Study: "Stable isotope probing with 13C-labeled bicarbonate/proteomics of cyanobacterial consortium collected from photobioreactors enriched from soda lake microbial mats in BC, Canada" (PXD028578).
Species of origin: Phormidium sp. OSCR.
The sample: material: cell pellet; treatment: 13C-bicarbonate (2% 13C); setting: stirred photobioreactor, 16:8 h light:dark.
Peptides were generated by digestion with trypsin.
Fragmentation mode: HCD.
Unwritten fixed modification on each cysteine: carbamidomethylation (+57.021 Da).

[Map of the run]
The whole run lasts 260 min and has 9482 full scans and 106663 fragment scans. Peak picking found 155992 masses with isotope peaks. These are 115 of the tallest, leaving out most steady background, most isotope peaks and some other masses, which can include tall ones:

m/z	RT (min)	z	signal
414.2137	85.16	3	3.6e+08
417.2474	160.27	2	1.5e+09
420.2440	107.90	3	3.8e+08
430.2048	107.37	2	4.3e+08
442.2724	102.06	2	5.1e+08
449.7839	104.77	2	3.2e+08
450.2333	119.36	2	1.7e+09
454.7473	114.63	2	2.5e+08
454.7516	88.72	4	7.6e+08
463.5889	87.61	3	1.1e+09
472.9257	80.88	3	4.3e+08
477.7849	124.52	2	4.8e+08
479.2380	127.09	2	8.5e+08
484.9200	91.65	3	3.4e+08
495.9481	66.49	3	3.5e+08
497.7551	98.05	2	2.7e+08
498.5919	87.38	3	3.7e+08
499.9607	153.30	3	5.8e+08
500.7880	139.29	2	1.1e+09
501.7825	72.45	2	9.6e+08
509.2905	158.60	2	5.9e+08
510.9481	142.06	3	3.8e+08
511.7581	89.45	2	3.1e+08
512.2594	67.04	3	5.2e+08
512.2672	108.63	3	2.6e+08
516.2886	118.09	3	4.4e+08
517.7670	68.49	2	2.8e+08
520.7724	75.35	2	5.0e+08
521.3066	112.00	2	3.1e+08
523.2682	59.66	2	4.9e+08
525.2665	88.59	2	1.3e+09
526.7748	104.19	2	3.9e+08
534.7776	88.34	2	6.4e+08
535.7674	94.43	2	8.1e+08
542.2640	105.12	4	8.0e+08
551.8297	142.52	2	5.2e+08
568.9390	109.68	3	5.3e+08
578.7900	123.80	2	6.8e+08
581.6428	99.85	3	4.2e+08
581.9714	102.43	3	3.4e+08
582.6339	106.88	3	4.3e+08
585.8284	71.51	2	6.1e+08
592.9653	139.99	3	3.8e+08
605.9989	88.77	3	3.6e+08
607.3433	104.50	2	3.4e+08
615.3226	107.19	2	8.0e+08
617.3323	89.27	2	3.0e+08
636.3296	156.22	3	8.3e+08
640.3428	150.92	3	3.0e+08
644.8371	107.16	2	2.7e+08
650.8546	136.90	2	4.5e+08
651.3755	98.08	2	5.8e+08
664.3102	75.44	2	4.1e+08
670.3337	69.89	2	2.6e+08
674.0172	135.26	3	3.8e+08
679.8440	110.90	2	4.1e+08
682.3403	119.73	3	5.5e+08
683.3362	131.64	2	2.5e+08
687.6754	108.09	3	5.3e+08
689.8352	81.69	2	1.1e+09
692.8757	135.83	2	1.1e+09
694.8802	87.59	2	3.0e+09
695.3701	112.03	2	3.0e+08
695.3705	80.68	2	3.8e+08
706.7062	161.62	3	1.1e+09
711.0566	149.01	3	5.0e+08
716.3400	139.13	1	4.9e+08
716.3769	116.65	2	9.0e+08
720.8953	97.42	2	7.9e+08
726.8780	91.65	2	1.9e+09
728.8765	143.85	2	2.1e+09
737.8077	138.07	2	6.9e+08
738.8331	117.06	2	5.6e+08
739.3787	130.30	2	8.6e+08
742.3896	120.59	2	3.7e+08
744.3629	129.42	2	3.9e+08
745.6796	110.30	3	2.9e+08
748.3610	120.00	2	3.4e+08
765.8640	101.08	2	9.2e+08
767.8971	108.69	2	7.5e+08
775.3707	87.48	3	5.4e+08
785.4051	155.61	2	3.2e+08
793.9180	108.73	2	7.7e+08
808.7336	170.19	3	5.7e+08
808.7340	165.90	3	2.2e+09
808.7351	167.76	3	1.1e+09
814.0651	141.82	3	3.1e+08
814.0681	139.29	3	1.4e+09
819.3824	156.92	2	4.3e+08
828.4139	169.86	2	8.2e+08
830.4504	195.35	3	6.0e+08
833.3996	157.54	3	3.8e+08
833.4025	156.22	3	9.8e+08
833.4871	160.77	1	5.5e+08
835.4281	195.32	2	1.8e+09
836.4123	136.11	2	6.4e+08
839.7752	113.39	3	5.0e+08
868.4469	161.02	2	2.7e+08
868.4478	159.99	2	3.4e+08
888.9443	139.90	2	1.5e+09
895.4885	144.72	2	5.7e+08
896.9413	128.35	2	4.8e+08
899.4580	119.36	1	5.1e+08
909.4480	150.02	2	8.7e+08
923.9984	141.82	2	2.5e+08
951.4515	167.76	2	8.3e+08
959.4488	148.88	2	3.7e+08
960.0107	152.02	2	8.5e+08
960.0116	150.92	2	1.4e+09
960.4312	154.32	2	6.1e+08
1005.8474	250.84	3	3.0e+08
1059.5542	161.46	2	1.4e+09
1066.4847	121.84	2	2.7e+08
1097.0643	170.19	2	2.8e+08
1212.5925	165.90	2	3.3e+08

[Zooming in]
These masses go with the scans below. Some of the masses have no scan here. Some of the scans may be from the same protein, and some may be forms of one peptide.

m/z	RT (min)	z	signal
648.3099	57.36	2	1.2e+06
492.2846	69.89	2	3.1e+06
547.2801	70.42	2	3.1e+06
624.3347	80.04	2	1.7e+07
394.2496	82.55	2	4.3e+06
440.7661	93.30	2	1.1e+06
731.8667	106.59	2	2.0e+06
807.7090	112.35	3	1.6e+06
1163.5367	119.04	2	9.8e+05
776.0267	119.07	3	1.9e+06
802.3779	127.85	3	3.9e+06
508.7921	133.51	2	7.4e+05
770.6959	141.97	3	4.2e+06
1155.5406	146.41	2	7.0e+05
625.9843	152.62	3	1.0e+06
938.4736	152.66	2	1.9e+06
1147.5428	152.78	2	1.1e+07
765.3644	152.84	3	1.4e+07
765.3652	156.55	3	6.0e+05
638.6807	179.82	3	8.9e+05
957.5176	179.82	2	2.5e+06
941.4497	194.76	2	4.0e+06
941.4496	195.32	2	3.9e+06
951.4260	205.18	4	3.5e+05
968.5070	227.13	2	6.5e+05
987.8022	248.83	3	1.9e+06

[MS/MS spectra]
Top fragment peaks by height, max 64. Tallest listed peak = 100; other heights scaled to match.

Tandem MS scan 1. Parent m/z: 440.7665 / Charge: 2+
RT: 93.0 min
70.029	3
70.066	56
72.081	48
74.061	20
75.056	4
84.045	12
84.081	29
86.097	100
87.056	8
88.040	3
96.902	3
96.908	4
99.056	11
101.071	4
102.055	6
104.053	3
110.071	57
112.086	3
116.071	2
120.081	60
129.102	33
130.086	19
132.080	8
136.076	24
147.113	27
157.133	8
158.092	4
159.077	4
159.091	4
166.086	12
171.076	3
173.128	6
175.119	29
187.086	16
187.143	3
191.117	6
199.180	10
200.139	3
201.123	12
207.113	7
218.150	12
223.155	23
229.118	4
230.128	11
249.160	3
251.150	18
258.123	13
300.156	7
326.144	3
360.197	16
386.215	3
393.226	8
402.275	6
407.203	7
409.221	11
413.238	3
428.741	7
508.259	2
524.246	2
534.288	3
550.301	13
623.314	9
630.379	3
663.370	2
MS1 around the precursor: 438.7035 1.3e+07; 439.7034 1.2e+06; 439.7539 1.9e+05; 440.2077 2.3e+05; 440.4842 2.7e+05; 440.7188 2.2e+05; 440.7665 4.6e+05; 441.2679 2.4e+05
Candidates, best first:
* HLLDALAK - almost certain, 98%
Marked peaks:
* 84.081 = immonium K-17
* 86.097 = immonium L/I
* 88.040 = immonium D
* 110.071 = immonium H
* 129.102 = y1-18
* 130.086 = y1-17
* 147.113 = y1
* 200.139 = y2-18
* 201.123 = y2-17
* 218.150 = y2
* 223.155 = a2
* 251.150 = b2
* 300.156 = int(LDA)
* 402.275 = y4
* 413.238 = int(LLDA)
* 550.301 = b5
* 630.379 = y6
* 663.370 = b6

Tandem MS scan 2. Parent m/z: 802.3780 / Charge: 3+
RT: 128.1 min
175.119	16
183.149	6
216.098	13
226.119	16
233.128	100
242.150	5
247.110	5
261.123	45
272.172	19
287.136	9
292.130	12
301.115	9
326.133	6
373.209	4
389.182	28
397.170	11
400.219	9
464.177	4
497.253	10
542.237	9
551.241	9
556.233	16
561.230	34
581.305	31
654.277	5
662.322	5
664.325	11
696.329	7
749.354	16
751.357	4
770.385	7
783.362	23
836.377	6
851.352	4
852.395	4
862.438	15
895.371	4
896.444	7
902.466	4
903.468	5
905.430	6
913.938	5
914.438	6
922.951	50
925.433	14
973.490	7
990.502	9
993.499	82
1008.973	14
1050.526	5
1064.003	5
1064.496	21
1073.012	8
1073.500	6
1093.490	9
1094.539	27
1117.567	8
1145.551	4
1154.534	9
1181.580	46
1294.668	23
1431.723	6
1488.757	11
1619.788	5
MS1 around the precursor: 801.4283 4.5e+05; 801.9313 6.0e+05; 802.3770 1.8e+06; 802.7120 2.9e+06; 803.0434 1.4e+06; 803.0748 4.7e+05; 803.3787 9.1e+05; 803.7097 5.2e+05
Candidates, best first:
* PYQGDPQMGHLSTPISDSAFTR - almost certain, 99%
Marked peaks:
* 175.119 = y1
* 226.119 = int(PQ)
* 233.128 = a2
* 261.123 = b2
* 292.130 = int(YQ)
* 301.115 = int(QGD)
* 389.182 = b3
* 464.177 = int(YQGD)
* 497.253 = y9(2+)
* 551.241 = int(PQMGH)
* 556.233 = b10(2+)
* 561.230 = b5
* 581.305 = y5
* 664.325 = int(PQMGHL)
* 696.329 = y6
* 783.362 = y7
* 896.444 = y8
* 913.938 = y17-18(2+)
* 914.438 = y17-17(2+)
* 922.951 = y17(2+)
* 993.499 = y9
* 1008.973 = y19(2+)
* 1064.003 = y20-18(2+)
* 1064.496 = y20-17(2+)
* 1073.012 = y20(2+)
* 1094.539 = y10
* 1154.534 = y21(2+)
* 1181.580 = y11
* 1294.668 = y12
* 1431.723 = y13
* 1488.757 = y14
* 1619.788 = y15

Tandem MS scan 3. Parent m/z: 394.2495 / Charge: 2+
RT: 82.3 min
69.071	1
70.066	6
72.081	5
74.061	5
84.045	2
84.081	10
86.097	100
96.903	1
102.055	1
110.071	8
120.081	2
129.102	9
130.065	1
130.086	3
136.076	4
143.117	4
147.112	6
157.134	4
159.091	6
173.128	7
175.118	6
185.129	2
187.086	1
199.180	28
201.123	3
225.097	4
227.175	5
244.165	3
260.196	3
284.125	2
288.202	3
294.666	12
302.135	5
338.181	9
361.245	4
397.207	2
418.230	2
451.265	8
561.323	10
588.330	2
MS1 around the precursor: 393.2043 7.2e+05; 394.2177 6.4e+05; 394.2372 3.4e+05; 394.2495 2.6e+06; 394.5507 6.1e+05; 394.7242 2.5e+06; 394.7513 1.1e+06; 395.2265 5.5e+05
Candidates, best first:
* LLAETLK - about even, 60%
* LIAETLK - less likely, 25%
* another sequence or form - less likely, 15%
Marked peaks (first sequence):
* 74.061 = immonium T
* 84.045 = immonium E-18
* 84.081 = immonium K-17
* 86.097 = immonium L/I
* 102.055 = immonium E
* 129.102 = y1-18
* 130.086 = y1-17
* 147.112 = y1
* 157.134 = int(LA-28)
* 185.129 = int(LA)
* 199.180 = a2
* 227.175 = b2
* 260.196 = y2
* 284.125 = int(AET-18)
* 302.135 = int(AET)
* 361.245 = y3
* 561.323 = y5

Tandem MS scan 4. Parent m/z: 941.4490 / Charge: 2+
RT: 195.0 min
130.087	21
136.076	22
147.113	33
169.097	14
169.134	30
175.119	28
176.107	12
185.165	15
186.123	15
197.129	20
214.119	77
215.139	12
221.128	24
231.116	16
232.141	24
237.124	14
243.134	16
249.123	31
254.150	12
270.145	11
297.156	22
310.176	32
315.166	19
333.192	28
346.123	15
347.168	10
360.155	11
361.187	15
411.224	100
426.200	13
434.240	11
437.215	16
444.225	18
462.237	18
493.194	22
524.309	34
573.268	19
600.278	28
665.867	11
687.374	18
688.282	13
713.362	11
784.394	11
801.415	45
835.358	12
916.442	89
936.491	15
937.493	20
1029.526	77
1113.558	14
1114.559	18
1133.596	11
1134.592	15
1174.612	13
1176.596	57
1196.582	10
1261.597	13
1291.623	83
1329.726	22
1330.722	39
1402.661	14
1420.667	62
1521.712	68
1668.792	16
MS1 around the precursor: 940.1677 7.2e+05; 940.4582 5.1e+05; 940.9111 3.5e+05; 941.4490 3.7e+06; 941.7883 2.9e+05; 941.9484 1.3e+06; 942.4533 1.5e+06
Candidates, best first:
* GGVFTEDFIDNYITYK - almost certain, 99%
Marked peaks:
* 130.087 = y1-17
* 136.076 = immonium Y
* 147.113 = y1
* 186.123 = a3
* 197.129 = int(IT-18)
* 214.119 = b3
* 215.139 = int(IT)
* 221.128 = int(FT-28)
* 249.123 = int(FT)
* 310.176 = y2
* 333.192 = a4
* 346.123 = int(TED)
* 361.187 = b4
* 411.224 = y3
* 434.240 = a5
* 444.225 = b5-18
* 462.237 = b5
* 493.194 = int(FTED)
* 524.309 = y4
* 573.268 = b6-18
* 687.374 = y5
* 784.394 = y6-17
* 801.415 = y6
* 835.358 = b8-18
* 916.442 = y7
* 1029.526 = y8
* 1176.596 = y9
* 1291.623 = y10
* 1402.661 = y11-18
* 1420.667 = y11
* 1521.712 = y12
* 1668.792 = y13

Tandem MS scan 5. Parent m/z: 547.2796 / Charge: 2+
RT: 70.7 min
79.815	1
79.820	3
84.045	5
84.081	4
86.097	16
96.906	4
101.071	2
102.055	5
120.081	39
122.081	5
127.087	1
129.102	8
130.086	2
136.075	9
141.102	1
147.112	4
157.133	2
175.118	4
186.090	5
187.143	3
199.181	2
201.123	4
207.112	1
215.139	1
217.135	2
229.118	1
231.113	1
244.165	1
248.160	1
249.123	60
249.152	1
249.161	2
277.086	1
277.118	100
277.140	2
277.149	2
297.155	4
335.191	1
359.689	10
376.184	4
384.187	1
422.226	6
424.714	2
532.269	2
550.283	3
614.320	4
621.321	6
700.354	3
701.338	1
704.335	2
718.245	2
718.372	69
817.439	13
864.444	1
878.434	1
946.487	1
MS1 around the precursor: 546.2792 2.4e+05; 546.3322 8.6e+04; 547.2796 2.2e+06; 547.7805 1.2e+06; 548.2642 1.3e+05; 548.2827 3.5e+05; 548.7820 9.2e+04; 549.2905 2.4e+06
Candidates, best first:
* FEVPAQSSTK - almost certain, 99%
Marked peaks:
* 84.045 = immonium E-18
* 84.081 = immonium K-17
* 101.071 = immonium Q
* 102.055 = immonium E
* 120.081 = immonium F
* 129.102 = y1-18
* 130.086 = y1-17
* 147.112 = y1
* 201.123 = int(EV-28)
* 229.118 = int(EV)
* 248.160 = y2
* 249.123 = a2
* 277.118 = b2
* 297.155 = int(PAQ)
* 335.191 = y3
* 359.689 = y7(2+)
* 376.184 = b3
* 384.187 = int(PAQS)
* 422.226 = y4
* 532.269 = y5-18
* 550.283 = y5
* 621.321 = y6
* 700.354 = y7-18
* 701.338 = y7-17
* 718.372 = y7
* 817.439 = y8
* 946.487 = y9

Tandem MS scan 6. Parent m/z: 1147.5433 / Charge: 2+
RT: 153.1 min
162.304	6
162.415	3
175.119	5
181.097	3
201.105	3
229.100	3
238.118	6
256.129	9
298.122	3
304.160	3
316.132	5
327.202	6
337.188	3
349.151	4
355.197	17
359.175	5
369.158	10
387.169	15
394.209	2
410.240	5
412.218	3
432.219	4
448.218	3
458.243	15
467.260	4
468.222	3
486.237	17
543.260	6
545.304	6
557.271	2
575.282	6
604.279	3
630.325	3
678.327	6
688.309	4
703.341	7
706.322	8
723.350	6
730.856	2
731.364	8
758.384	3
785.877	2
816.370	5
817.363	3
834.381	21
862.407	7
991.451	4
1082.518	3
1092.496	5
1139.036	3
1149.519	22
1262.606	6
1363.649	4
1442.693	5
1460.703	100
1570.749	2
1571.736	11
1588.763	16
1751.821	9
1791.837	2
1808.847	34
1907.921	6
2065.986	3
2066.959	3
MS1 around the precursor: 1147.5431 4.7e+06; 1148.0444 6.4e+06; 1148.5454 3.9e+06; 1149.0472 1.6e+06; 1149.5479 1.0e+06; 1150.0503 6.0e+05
Candidates, best first:
* MPSAVGYQPTLGTEMGELQER - almost certain, 99%
Marked peaks:
* 175.119 = y1
* 201.105 = a2
* 229.100 = b2
* 238.118 = int(PSA-18)
* 256.129 = int(PSA)
* 298.122 = b3-18
* 304.160 = y2
* 316.132 = b3
* 349.151 = int(GYQ)
* 355.197 = int(PSAV)
* 359.175 = a4
* 369.158 = b4-18
* 387.169 = b4
* 412.218 = int(PSAVG)
* 432.219 = y3
* 448.218 = int(VGYQ)
* 458.243 = a5
* 468.222 = b5-18
* 486.237 = b5
* 543.260 = b6
* 545.304 = y4
* 575.282 = int(PSAVGY)
* 678.327 = a7
* 688.309 = b7-18
* 706.322 = b7
* 730.856 = y13(2+)
* 731.364 = y6
* 785.877 = y14-18(2+)
* 816.370 = b8-18
* 834.381 = b8
* 862.407 = y7
* 991.451 = y8
* 1092.496 = y9
* 1139.036 = precursor-17(2+)
* 1149.519 = y10
* 1262.606 = y11
* 1363.649 = y12
* 1442.693 = y13-18
* 1460.703 = y13
* 1570.749 = y14-18
* 1571.736 = y14-17
* 1588.763 = y14
* 1751.821 = y15
* 1808.847 = y16
* 1907.921 = y17
* 2065.986 = y19

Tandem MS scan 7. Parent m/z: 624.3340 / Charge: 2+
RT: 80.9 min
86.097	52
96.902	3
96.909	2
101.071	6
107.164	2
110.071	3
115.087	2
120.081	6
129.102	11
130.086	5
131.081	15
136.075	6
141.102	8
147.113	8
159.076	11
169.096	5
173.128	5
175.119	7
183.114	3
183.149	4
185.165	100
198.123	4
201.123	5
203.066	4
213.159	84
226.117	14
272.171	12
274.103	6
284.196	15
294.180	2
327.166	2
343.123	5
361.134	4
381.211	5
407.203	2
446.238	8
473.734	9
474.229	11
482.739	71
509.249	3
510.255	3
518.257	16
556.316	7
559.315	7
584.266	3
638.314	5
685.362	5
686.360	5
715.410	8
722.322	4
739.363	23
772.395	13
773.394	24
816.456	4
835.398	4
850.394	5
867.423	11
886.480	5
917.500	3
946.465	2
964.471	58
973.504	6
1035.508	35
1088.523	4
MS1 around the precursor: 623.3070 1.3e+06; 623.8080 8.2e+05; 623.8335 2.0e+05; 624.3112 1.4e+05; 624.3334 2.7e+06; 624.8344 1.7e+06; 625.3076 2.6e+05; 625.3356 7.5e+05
Candidates, best first:
* IVAPQTQESFK - almost certain, 99%
Marked peaks:
* 86.097 = immonium L/I
* 101.071 = immonium Q
* 120.081 = immonium F
* 129.102 = y1-18
* 130.086 = y1-17
* 141.102 = int(AP-28)
* 147.113 = y1
* 169.096 = int(AP)
* 185.165 = a2
* 198.123 = int(PQ-28)
* 213.159 = b2
* 226.117 = int(PQ)
* 284.196 = b3
* 294.180 = y2
* 327.166 = int(PQT)
* 381.211 = y3
* 473.734 = y8-18(2+)
* 474.229 = y8-17(2+)
* 482.739 = y8(2+)
* 509.249 = y9-18(2+)
* 510.255 = y4
* 518.257 = y9(2+)
* 584.266 = int(PQTQE)
* 638.314 = y5
* 739.363 = y6
* 850.394 = y7-17
* 867.423 = y7
* 946.465 = y8-18
* 964.471 = y8
* 1035.508 = y9
Another precursor seems to contribute: SADSLSEGNIPR (2+), giving b2 159.076, y1 175.119, y2 272.171, b3 274.103, b4 361.134, y5 556.316, y6 685.362, y7 772.395

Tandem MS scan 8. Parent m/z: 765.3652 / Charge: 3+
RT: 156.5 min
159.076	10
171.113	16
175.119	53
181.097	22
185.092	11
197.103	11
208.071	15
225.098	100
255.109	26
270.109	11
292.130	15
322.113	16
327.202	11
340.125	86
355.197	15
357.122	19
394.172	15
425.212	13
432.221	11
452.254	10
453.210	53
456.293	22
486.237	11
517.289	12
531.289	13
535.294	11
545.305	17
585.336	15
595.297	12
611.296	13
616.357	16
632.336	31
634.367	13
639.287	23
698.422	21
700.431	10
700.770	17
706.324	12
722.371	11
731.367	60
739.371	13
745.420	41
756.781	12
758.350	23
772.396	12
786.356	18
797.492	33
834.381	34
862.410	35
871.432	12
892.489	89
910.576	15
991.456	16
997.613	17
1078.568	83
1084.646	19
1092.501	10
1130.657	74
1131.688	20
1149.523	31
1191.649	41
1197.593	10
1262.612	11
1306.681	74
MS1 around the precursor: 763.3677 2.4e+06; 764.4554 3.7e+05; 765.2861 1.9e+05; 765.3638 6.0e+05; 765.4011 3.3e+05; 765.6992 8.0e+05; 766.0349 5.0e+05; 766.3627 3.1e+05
The same neutral mass as scan 6, at another charge, but 3 min later. The peaks in common include scan 6's y3, y4, y6, y7, y8, y9, y10 and y11.
Candidates, best first:
* MPSAVGYQPTLGTEMGELQER - almost certain, 99%
Marked peaks:
* 175.119 = y1
* 432.221 = y3
* 486.237 = b5
* 545.305 = y4
* 706.324 = b7
* 731.367 = y6
* 834.381 = b8
* 862.410 = y7
* 991.456 = y8
* 1092.501 = y9
* 1149.523 = y10
* 1262.612 = y11

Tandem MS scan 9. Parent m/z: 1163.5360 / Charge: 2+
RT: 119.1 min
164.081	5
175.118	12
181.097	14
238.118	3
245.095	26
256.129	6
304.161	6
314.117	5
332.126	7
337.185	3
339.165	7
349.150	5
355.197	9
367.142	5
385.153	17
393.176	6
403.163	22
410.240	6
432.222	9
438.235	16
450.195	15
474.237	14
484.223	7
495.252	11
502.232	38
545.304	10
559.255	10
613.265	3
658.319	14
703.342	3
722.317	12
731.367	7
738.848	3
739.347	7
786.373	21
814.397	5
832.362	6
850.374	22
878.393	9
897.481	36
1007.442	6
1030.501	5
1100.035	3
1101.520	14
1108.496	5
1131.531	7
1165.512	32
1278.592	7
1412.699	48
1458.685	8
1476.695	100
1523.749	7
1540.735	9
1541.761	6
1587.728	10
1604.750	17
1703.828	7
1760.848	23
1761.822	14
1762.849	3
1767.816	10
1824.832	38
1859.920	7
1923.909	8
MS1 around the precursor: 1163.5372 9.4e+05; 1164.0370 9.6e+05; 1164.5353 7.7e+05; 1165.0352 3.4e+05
Compared with scan 8, this peptide measures about 31.98 Da heavier. Recurring here: that scan's y1, y3, y4 and y6.
Candidates, best first:
* M(ox)PSAVGYQPTLGTEM(ox)GELQER - almost certain, 99%
Marked peaks:
* 175.118 = y1
* 181.097 = b2-64
* 238.118 = int(PSA-18)
* 245.095 = b2
* 256.129 = int(PSA)
* 304.161 = y2
* 314.117 = b3-18
* 332.126 = b3
* 339.165 = b4-64
* 349.150 = int(GYQ)
* 355.197 = int(PSAV)
* 385.153 = b4-18
* 403.163 = b4
* 432.222 = y3
* 438.235 = b5-64
* 474.237 = a5
* 484.223 = b5-18
* 495.252 = b6-64
* 502.232 = b5
* 545.304 = y4
* 559.255 = b6
* 658.319 = b7-64
* 722.317 = b7
* 731.367 = y6
* 738.848 = y13(2+)
* 786.373 = b8-64
* 814.397 = y7-64
* 832.362 = b8-18
* 850.374 = b8
* 878.393 = y7
* 1007.442 = y8
* 1101.520 = y10-64
* 1108.496 = y9
* 1131.531 = precursor-64(2+)
* 1165.512 = y10
* 1278.592 = y11
* 1412.699 = y13-64
* 1458.685 = y13-18
* 1476.695 = y13
* 1587.728 = y14-17
* 1604.750 = y14
* 1703.828 = y15-64
* 1760.848 = y16-64
* 1767.816 = y15
* 1824.832 = y16
* 1923.909 = y17

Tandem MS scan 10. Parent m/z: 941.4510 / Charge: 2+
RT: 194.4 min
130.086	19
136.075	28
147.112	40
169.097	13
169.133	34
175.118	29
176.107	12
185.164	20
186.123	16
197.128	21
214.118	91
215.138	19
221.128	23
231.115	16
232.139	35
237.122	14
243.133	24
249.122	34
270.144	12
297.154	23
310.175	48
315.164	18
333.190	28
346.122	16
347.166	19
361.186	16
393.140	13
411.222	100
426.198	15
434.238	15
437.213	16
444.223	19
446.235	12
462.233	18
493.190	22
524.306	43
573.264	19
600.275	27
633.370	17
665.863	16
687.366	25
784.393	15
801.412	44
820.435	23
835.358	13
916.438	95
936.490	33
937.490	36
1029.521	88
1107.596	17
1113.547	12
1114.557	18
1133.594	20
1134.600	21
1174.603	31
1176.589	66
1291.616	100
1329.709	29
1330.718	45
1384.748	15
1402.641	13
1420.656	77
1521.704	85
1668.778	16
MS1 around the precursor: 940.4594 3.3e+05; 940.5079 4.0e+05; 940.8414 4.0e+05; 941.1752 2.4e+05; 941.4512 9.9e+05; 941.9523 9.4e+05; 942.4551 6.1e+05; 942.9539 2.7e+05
Same precursor as scan 4. Shared peaks include scan 4's y6, y7, y8, y9, y10, y11, y12 and y13.
Candidates, best first:
* GGVFTEDFIDNYITYK - almost certain, 99%
Marked peaks:
* 130.086 = y1-17
* 136.075 = immonium Y
* 147.112 = y1
* 186.123 = a3
* 197.128 = int(IT-18)
* 214.118 = b3
* 215.138 = int(IT)
* 221.128 = int(FT-28)
* 249.122 = int(FT)
* 310.175 = y2
* 333.190 = a4
* 346.122 = int(TED)
* 361.186 = b4
* 393.140 = int(DNY)
* 411.222 = y3
* 434.238 = a5
* 444.223 = b5-18
* 462.233 = b5
* 493.190 = int(FTED)
* 524.306 = y4
* 573.264 = b6-18
* 687.366 = y5
* 801.412 = y6
* 835.358 = b8-18
* 916.438 = y7
* 1029.521 = y8
* 1176.589 = y9
* 1291.616 = y10
* 1402.641 = y11-18
* 1420.656 = y11
* 1521.704 = y12
* 1668.778 = y13

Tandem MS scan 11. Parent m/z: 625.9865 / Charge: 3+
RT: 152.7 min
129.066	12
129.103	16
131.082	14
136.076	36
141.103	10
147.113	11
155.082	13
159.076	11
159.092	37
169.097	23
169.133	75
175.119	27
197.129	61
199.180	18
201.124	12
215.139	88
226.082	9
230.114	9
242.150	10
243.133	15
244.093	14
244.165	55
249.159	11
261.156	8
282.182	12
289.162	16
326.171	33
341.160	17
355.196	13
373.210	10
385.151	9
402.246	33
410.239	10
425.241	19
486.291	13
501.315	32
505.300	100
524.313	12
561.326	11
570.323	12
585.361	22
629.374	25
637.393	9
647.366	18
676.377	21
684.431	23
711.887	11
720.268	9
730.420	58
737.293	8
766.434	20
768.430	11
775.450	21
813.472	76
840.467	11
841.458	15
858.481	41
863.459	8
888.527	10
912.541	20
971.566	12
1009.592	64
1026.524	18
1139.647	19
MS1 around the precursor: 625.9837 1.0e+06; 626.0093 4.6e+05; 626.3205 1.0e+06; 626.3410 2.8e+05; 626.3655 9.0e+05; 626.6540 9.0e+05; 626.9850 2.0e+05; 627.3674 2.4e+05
Candidates, best first:
* SANEGFMPAIQTQVLNR - almost certain, 99%
Marked peaks:
* 131.082 = a2
* 159.076 = b2
* 175.119 = y1
* 282.182 = int(PAI)
* 289.162 = y2
* 402.246 = y3
* 410.239 = int(PAIQ)
* 486.291 = y8(2+)
* 501.315 = y4
* 561.326 = y10-18(2+)
* 629.374 = y5
* 720.268 = b7-17
* 730.420 = y6
* 737.293 = b7
* 840.467 = y7-18
* 841.458 = y7-17
* 858.481 = y7
* 971.566 = y8
* 1139.647 = y10
Another precursor seems to contribute: EIPVEVVLEPK (2+), giving y1 147.113, b2 243.133, y2 244.165, y3 373.210, y5 585.361, y6 684.431, b7 766.434, y7 813.472, y8 912.541, y9 1009.592

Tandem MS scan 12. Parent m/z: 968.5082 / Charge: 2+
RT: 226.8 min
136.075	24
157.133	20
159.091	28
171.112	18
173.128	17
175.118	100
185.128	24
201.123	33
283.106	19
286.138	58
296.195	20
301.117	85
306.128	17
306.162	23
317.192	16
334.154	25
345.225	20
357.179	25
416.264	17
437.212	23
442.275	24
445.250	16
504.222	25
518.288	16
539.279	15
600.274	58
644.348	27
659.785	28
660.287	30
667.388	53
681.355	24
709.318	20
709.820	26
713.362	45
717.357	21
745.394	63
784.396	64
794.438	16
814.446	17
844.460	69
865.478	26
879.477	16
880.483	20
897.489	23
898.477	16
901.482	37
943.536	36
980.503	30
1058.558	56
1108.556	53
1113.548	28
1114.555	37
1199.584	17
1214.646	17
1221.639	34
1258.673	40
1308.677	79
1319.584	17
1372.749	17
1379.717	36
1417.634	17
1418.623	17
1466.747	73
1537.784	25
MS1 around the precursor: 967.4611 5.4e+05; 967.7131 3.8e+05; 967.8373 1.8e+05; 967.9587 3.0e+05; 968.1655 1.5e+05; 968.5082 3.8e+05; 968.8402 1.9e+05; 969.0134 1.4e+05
Candidates, best first:
* GLDLASASLQDALYELTR - almost certain, 99%
Marked peaks:
* 136.075 = immonium Y
* 171.112 = b2
* 175.118 = y1
* 286.138 = b3
* 357.179 = int(LQD)
* 518.288 = y4
* 539.279 = b6-18
* 681.355 = y5
* 794.438 = y6
* 865.478 = y7
* 980.503 = y8
* 1108.556 = y9
* 1221.639 = y10
* 1308.677 = y11
* 1379.717 = y12
* 1466.747 = y13
* 1537.784 = y14

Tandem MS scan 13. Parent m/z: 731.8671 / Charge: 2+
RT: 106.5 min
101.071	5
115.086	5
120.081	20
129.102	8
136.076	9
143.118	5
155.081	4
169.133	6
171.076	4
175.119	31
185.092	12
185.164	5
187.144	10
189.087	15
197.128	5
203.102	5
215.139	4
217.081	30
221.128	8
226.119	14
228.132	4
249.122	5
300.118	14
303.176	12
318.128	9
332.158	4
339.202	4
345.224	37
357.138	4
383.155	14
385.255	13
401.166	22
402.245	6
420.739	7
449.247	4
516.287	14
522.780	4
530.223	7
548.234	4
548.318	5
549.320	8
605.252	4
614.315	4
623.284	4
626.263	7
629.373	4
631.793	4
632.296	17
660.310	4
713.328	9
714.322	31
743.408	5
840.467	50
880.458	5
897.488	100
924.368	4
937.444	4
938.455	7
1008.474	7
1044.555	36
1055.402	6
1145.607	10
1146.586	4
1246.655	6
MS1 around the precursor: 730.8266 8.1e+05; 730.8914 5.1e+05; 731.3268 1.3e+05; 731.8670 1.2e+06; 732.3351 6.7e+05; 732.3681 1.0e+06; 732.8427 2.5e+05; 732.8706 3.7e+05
Candidates, best first:
* SETTFGPNLNVQR - almost certain, 99%
Marked peaks:
* 101.071 = immonium Q
* 120.081 = immonium F
* 155.081 = int(GP)
* 175.119 = y1
* 185.092 = int(TT-18)
* 189.087 = a2
* 203.102 = int(TT)
* 217.081 = b2
* 221.128 = int(TF-28)
* 228.132 = int(NL)
* 249.122 = int(TF)
* 300.118 = b3-18
* 303.176 = y2
* 318.128 = b3
* 401.166 = b4-18
* 402.245 = y3
* 420.739 = y7(2+)
* 449.247 = y8(2+)
* 516.287 = y4
* 522.780 = y9(2+)
* 548.234 = b5-18
* 605.252 = b6-18
* 629.373 = y5
* 743.408 = y6
* 840.467 = y7
* 880.458 = y8-17
* 897.488 = y8
* 1044.555 = y9
* 1145.607 = y10
* 1246.655 = y11

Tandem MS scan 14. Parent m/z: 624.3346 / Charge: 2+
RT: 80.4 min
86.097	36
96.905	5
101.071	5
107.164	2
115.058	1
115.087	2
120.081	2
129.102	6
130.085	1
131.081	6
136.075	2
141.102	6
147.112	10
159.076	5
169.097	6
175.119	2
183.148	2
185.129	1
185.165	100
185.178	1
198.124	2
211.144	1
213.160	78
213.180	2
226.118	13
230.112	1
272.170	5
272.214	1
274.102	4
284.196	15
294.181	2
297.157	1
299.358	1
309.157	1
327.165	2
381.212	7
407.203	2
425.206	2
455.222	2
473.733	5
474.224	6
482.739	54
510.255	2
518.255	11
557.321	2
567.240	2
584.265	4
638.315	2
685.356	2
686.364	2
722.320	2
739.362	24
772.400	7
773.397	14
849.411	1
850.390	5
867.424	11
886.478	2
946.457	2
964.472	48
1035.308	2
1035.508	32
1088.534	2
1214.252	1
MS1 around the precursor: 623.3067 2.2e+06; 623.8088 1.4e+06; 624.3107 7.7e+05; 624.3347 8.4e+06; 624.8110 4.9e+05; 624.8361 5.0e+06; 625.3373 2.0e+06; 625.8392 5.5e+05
The same precursor as scan 7. The peaks in common include scan 7's y4, y5, y6, y7, y8, y8(2+), y9 and y9(2+).
Candidates, best first:
* IVAPQTQESFK - almost certain, 99%
Marked peaks:
* 86.097 = immonium L/I
* 101.071 = immonium Q
* 120.081 = immonium F
* 129.102 = y1-18
* 130.085 = y1-17
* 141.102 = int(AP-28)
* 147.112 = y1
* 169.097 = int(AP)
* 185.165 = a2
* 198.124 = int(PQ-28)
* 213.160 = b2
* 226.118 = int(PQ)
* 230.112 = int(QT)
* 284.196 = b3
* 294.181 = y2
* 297.157 = int(APQ)
* 309.157 = int(PQT-18)
* 327.165 = int(PQT)
* 381.212 = y3
* 425.206 = y7-18(2+)
* 455.222 = int(PQTQ)
* 473.733 = y8-18(2+)
* 474.224 = y8-17(2+)
* 482.739 = y8(2+)
* 510.255 = y4
* 518.255 = y9(2+)
* 584.265 = int(PQTQE)
* 638.315 = y5
* 739.362 = y6
* 849.411 = y7-18
* 850.390 = y7-17
* 867.424 = y7
* 946.457 = y8-18
* 964.472 = y8
* 1035.508 = y9

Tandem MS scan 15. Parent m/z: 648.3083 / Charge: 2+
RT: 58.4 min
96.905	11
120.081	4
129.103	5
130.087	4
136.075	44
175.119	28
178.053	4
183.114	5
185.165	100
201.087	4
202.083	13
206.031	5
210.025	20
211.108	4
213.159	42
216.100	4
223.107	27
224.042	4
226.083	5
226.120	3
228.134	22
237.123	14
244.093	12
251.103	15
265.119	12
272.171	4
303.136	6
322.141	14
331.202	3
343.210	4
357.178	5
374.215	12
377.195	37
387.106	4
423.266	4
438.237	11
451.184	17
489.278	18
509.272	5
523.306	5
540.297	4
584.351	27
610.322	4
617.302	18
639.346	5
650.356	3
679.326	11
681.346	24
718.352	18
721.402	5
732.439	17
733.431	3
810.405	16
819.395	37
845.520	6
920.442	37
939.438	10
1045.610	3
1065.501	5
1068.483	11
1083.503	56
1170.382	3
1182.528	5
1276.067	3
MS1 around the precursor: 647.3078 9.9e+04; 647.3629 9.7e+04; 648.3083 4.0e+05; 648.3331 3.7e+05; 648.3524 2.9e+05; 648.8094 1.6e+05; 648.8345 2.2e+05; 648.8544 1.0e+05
Candidates, best first:
* INEEEATAYQK - almost certain, 99%
Marked peaks:
* 129.103 = y1-18
* 130.087 = y1-17
* 136.075 = immonium Y
* 211.108 = b2-17
* 228.134 = b2
* 357.178 = b3
* 438.237 = y3
* 509.272 = y4
* 610.322 = y5
* 681.346 = y6
* 810.405 = y7
* 939.438 = y8
* 1068.483 = y9
* 1182.528 = y10

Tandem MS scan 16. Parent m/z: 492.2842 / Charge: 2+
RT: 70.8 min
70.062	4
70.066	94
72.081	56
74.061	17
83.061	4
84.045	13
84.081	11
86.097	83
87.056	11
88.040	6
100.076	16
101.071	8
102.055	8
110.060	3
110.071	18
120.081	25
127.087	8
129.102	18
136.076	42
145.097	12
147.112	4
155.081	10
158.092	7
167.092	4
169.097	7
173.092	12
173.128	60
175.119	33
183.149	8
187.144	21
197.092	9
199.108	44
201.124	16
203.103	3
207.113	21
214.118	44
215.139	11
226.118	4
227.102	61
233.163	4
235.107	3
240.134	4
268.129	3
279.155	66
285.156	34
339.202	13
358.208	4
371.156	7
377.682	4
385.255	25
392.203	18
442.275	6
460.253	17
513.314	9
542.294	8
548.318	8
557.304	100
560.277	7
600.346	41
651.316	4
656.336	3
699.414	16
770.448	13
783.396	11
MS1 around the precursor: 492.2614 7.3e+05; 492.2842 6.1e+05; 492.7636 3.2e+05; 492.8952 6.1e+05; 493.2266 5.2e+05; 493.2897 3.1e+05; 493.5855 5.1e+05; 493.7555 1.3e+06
Candidates, best first:
* VNAVSAGPIR - almost certain, 99%
Marked peaks:
* 70.066 = immonium P
* 72.081 = immonium V
* 86.097 = immonium L/I
* 87.056 = immonium N
* 158.092 = y1-17
* 175.119 = y1
* 197.092 = b2-17
* 214.118 = b2
* 226.118 = int(AGP)
* 268.129 = b3-17
* 285.156 = b3
* 339.202 = int(AGPI)
* 385.255 = y3
* 442.275 = y4
* 513.314 = y5
* 542.294 = b6
* 600.346 = y6
* 699.414 = y7
* 770.448 = y8

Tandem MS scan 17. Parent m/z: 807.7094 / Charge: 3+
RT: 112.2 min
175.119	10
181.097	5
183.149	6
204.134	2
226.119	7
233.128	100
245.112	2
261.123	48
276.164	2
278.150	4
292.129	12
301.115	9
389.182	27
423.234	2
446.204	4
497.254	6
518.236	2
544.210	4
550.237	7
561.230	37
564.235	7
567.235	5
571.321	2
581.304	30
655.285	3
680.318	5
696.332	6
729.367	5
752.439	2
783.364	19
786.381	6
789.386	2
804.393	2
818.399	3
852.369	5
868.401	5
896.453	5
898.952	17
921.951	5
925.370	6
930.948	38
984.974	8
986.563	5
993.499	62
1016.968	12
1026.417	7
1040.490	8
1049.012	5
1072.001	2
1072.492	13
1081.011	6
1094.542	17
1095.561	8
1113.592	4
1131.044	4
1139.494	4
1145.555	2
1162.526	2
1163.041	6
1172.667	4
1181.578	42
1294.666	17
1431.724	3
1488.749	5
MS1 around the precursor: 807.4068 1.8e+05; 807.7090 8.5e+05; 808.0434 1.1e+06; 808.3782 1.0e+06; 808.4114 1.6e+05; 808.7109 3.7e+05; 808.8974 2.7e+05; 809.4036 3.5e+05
Compared with scan 2, the neutral mass is about 15.99 Da heavier. Recurring here: scan 2's y8, y9, y9(2+), y10, y11, y12, y13 and y14. Shifted by that mass, divided by the ion's charge: that scan's b10(2+) to 564.235, y17(2+) to 930.948, y19(2+) to 1016.968, y20(2+) to 1081.011, y21(2+) to 1162.526.
Candidates, best first:
* PYQGDPQM(ox)GHLSTPISDSAFTR - almost certain, 99%
Marked peaks:
* 175.119 = y1
* 226.119 = int(PQ)
* 233.128 = a2
* 261.123 = b2
* 276.164 = y2
* 292.129 = int(YQ)
* 301.115 = int(QGD)
* 389.182 = b3
* 423.234 = y3
* 446.204 = b4
* 497.254 = y9(2+)
* 544.210 = b5-17
* 561.230 = b5
* 564.235 = b10(2+)
* 567.235 = int(PQM(ox)GH)
* 581.304 = y5
* 655.285 = b12-18(2+)
* 680.318 = int(PQM(ox)GHL)
* 696.332 = y6
* 783.364 = y7
* 786.381 = precursor-64(3+)
* 818.399 = y15(2+)
* 896.453 = y8
* 898.952 = y17-64(2+)
* 921.951 = y17-18(2+)
* 930.948 = y17(2+)
* 984.974 = y19-64(2+)
* 993.499 = y9
* 1016.968 = y19(2+)
* 1072.001 = y20-18(2+)
* 1072.492 = y20-17(2+)
* 1081.011 = y20(2+)
* 1094.542 = y10
* 1162.526 = y21(2+)
* 1181.578 = y11
* 1294.666 = y12
* 1431.724 = y13
* 1488.749 = y14

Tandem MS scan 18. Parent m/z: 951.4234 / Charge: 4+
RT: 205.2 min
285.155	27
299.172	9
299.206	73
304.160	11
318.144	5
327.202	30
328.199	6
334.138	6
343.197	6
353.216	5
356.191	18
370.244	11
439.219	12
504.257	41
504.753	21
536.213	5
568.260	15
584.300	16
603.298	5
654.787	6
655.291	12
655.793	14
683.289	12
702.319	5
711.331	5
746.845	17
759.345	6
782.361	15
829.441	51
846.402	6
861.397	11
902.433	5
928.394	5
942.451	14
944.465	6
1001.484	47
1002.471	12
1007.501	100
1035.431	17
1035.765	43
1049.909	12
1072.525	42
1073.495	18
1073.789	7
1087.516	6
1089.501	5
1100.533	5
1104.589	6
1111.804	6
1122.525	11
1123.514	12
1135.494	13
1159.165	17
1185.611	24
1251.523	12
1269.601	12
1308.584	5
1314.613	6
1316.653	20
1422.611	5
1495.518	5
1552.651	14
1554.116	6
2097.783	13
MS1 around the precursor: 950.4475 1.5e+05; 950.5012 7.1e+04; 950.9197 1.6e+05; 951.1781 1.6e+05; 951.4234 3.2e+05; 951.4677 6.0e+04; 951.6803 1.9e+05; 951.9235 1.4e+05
Candidates, best first:
* IGGVAADLPYGWVDKCEDFCDYFDPKVDEYEK via the M+2 peak - highly likely, 90%
Marked peaks:
* 285.155 = int(GGVA)
* 299.172 = int(GVAA)
* 299.206 = a4
* 304.160 = y7(3+)
* 318.144 = int(PYG)
* 327.202 = b4
* 343.197 = int(VDK)
* 439.219 = y3
* 504.257 = y8(2+)
* 568.260 = y4
* 584.300 = b7
* 683.289 = y5
* 782.361 = y6
* 1007.501 = y8
* 1035.431 = y24(3+)
* 1035.765 = y24(3+) M+1
* 1122.525 = y9
* 1251.523 = y19(2+)
* 1269.601 = y10
* 1422.611 = y22(2+)
* 1552.651 = y24(2+)

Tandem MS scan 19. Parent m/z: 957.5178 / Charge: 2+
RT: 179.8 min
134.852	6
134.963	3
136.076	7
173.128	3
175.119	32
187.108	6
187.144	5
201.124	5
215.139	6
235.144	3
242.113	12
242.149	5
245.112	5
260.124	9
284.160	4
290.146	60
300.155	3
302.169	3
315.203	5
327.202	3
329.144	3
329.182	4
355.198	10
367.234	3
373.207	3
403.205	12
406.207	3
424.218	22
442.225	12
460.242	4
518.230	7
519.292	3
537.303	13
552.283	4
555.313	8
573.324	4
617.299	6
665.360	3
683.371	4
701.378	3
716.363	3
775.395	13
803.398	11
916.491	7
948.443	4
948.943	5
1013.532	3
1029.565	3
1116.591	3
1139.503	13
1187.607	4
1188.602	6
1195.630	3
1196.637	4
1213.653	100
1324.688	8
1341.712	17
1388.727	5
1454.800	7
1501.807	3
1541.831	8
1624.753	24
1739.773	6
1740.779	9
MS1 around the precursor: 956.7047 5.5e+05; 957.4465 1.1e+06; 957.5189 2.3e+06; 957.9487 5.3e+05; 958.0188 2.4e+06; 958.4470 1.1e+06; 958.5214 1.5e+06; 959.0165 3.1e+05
Candidates, best first:
* SATLSLQPSLLSVVDNNR - almost certain, 99%
Marked peaks:
* 173.128 = int(LS-28)
* 175.119 = y1
* 187.108 = int(SV)
* 187.144 = int(TL-28)
* 201.124 = int(LS)
* 215.139 = int(TL)
* 242.113 = b3-18
* 242.149 = int(LQ)
* 260.124 = b3
* 284.160 = int(TLS-18)
* 302.169 = int(TLS)
* 329.144 = int(VDN)
* 329.182 = int(SLQ)
* 355.198 = b4-18
* 373.207 = b4
* 403.205 = y3
* 442.225 = b5-18
* 460.242 = b5
* 518.230 = y4
* 555.313 = b6-18
* 573.324 = b6
* 617.299 = y5
* 683.371 = b7-18
* 701.378 = b7
* 716.363 = y6
* 803.398 = y7
* 916.491 = y8
* 1029.565 = y9
* 1116.591 = y10
* 1195.630 = y11-18
* 1196.637 = y11-17
* 1213.653 = y11
* 1324.688 = y12-17
* 1341.712 = y12
* 1454.800 = y13
* 1541.831 = y14

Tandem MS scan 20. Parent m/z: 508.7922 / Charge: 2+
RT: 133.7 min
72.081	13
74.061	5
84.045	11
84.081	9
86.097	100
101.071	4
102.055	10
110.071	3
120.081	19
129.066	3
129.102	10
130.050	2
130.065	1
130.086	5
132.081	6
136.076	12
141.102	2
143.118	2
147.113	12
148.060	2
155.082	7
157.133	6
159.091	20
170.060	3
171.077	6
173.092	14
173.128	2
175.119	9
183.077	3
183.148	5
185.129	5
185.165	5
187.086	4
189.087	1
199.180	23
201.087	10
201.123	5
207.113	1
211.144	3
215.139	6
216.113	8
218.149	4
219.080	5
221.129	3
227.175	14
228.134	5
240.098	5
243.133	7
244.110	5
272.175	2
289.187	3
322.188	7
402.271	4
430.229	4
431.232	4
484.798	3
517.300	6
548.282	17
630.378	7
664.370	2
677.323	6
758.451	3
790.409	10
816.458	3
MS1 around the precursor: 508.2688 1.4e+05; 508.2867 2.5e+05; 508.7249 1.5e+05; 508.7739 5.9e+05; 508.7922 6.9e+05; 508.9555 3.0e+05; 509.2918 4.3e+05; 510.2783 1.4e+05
Candidates, best first:
* ILLEPEFR - highly likely, 95%
Marked peaks:
* 84.045 = immonium E-18
* 86.097 = immonium L/I
* 102.055 = immonium E
* 120.081 = immonium F
* 175.119 = y1
* 199.180 = a2
* 215.139 = int(LE-28)
* 227.175 = b2
* 243.133 = int(LE)
* 322.188 = y2
* 548.282 = y4
* 677.323 = y5
* 790.409 = y6

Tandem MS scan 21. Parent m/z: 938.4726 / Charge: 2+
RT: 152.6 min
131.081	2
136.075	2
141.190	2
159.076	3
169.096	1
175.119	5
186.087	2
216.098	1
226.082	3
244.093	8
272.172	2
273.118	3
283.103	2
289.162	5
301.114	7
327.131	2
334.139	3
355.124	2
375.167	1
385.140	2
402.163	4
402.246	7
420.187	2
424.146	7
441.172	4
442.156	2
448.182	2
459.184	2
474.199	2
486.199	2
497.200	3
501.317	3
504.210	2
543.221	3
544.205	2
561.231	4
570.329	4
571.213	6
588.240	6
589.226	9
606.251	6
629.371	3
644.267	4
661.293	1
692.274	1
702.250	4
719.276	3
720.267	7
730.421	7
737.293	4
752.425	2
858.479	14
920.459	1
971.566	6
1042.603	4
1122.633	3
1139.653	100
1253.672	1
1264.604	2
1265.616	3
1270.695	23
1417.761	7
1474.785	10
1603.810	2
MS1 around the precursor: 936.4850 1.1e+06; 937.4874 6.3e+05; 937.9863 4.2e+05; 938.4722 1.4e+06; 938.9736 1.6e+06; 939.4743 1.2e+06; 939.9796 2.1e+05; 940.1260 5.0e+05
The same neutral mass as scan 11, at another charge and at about the same time. The peaks in common include that scan's y2, y3, y4, y5, y6, y7, y8 and y10.
Candidates, best first:
* SANEGFMPAIQTQVLNR - almost certain, 99%
Marked peaks:
* 131.081 = a2
* 159.076 = b2
* 169.096 = int(PA)
* 175.119 = y1
* 186.087 = int(AN)
* 216.098 = int(NE-28)
* 226.082 = int(NE-18)
* 244.093 = int(NE)
* 273.118 = b3
* 283.103 = int(NEG-18)
* 289.162 = y2
* 301.114 = int(NEG)
* 334.139 = int(EGF)
* 402.163 = b4
* 402.246 = y3
* 441.172 = b5-18
* 442.156 = b5-17
* 448.182 = int(NEGF)
* 459.184 = b5
* 501.317 = y4
* 570.329 = y10(2+)
* 588.240 = b6-18
* 589.226 = b6-17
* 606.251 = b6
* 629.371 = y5
* 719.276 = b7-18
* 720.267 = b7-17
* 730.421 = y6
* 737.293 = b7
* 858.479 = y7
* 971.566 = y8
* 1042.603 = y9
* 1122.633 = y10-17
* 1139.653 = y10
* 1253.672 = y11-17
* 1270.695 = y11
* 1417.761 = y12
* 1474.785 = y13

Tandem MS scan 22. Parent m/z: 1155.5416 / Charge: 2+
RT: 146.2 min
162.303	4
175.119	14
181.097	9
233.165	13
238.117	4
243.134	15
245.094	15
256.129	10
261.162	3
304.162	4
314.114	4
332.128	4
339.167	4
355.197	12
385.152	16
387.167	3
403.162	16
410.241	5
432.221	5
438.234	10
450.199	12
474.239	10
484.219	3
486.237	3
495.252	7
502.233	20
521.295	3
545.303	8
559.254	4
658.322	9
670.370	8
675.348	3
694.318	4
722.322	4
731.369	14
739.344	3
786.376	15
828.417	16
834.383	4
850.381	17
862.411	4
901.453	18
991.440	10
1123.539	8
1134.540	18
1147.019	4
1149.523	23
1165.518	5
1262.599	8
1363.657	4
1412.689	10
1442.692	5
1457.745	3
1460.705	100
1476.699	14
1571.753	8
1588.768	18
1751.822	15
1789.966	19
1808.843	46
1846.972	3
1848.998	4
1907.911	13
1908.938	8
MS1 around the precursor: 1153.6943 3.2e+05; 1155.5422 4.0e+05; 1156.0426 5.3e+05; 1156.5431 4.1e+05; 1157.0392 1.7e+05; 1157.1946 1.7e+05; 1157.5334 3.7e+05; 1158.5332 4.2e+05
Relative to scan 9, this peptide measures about 15.99 Da lighter. Shared peaks include that scan's b6, b7, b8, y1, y2, y3, y4 and y6. Moved by the same mass: scan 9's y7 to 862.411, y8 to 991.440, y10 to 1149.523, y11 to 1262.599, y13 to 1460.705.
Candidates, best first:
* M(ox)PSAVGYQPTLGTEMGELQER - almost certain, 99%
Marked peaks:
* 175.119 = y1
* 181.097 = b2-64
* 238.117 = int(PSA-18)
* 243.134 = int(EL)
* 245.094 = b2
* 256.129 = int(PSA)
* 304.162 = y2
* 314.114 = b3-18
* 332.128 = b3
* 339.167 = b4-64
* 355.197 = int(PSAV)
* 385.152 = b4-18
* 403.162 = b4
* 432.221 = y3
* 438.234 = b5-64
* 474.239 = a5
* 484.219 = b5-18
* 502.233 = b5
* 545.303 = y4
* 559.254 = b6
* 658.322 = b7-64
* 694.318 = a7
* 722.322 = b7
* 731.369 = y6
* 786.376 = y14-17(2+)
* 850.381 = b8
* 862.411 = y7
* 991.440 = y8
* 1123.539 = precursor-64(2+)
* 1147.019 = precursor-17(2+)
* 1149.523 = y10
* 1262.599 = y11
* 1363.657 = y12
* 1442.692 = y13-18
* 1460.705 = y13
* 1571.753 = y14-17
* 1588.768 = y14
* 1751.822 = y15
* 1808.843 = y16
* 1907.911 = y17

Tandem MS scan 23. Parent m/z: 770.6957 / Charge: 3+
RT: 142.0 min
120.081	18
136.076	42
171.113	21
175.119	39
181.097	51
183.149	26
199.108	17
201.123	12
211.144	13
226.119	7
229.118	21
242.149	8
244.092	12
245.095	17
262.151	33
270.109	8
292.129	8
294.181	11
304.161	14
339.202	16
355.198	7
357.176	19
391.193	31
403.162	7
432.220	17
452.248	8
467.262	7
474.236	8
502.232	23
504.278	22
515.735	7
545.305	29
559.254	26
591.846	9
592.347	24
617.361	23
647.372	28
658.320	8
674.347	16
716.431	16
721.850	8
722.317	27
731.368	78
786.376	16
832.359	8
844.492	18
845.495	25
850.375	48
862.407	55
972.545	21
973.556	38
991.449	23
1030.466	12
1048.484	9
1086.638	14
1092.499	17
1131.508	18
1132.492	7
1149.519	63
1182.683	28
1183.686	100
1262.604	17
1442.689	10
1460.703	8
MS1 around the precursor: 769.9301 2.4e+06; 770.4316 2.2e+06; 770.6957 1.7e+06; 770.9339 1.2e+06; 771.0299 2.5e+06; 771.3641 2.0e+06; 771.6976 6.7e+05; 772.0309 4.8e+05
The same neutral mass as scan 22, in a different charge state, but 4 min earlier. Recurring here: that scan's y3, y4, y6, y7, y8, y10, y11 and y13.
Candidates, best first:
* M(ox)PSAVGYQPTLGTEMGELQER - almost certain, 99%
Marked peaks:
* 136.076 = immonium Y
* 171.113 = int(AV)
* 175.119 = y1
* 181.097 = b2-64
* 199.108 = int(PT)
* 226.119 = int(QP)
* 242.149 = int(LQ)
* 245.095 = b2
* 292.129 = int(YQ)
* 304.161 = y2
* 355.198 = int(PSAV)
* 403.162 = b4
* 432.220 = y3
* 474.236 = a5
* 502.232 = b5
* 545.305 = y4
* 559.254 = b6
* 658.320 = b7-64
* 674.347 = y5
* 721.850 = y13-18(2+)
* 722.317 = b7
* 731.368 = y6
* 786.376 = y14-17(2+)
* 832.359 = b8-18
* 850.375 = b8
* 862.407 = y7
* 991.449 = y8
* 1030.466 = b10-18
* 1048.484 = b10
* 1092.499 = y9
* 1131.508 = y10-18
* 1132.492 = y10-17
* 1149.519 = y10
* 1262.604 = y11
* 1442.689 = y13-18
* 1460.703 = y13

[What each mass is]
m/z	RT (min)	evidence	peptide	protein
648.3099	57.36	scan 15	INEEEATAYQK	-
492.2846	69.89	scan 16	VNAVSAGPIR	-
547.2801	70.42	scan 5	FEVPAQSSTK	Primosomal protein (A0A1U7JA90)
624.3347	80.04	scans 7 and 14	IVAPQTQESFK	Primosomal protein (A0A1U7JA90)
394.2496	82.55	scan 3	LLAETLK (I or L uncertain)	Primosomal protein (A0A1U7JA90)
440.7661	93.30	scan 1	HLLDALAK	-
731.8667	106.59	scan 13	SETTFGPNLNVQR	-
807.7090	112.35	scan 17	PYQGDPQM(ox)GHLSTPISDSAFTR	-
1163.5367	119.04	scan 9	M(ox)PSAVGYQPTLGTEM(ox)GELQER	-
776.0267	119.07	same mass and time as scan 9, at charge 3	M(ox)PSAVGYQPTLGTEM(ox)GELQER	-
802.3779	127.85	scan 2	PYQGDPQMGHLSTPISDSAFTR	-
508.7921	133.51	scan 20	ILLEPEFR	-
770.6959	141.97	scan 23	M(ox)PSAVGYQPTLGTEMGELQER	-
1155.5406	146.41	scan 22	M(ox)PSAVGYQPTLGTEMGELQER	-
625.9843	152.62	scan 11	SANEGFMPAIQTQVLNR	-
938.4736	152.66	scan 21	SANEGFMPAIQTQVLNR	-
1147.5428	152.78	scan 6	MPSAVGYQPTLGTEMGELQER	-
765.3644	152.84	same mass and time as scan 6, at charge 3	MPSAVGYQPTLGTEMGELQER	-
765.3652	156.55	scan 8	MPSAVGYQPTLGTEMGELQER	-
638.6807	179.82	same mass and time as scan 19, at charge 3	SATLSLQPSLLSVVDNNR	-
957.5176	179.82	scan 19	SATLSLQPSLLSVVDNNR	-
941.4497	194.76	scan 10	GGVFTEDFIDNYITYK	-
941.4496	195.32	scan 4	GGVFTEDFIDNYITYK	-
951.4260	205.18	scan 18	IGGVAADLPYGWVDKCEDFCDYFDPKVDEYEK via the M+2 peak	-
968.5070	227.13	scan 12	GLDLASASLQDALYELTR	-
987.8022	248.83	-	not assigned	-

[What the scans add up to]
- Scans 3, 5, 7 and 14: 3 peptides of Primosomal protein (NIES30_00755, A0A1U7JA90, Phormidium tenue). These scans cover residues 74-83, 120-130 and 225-231 of its 284 residues.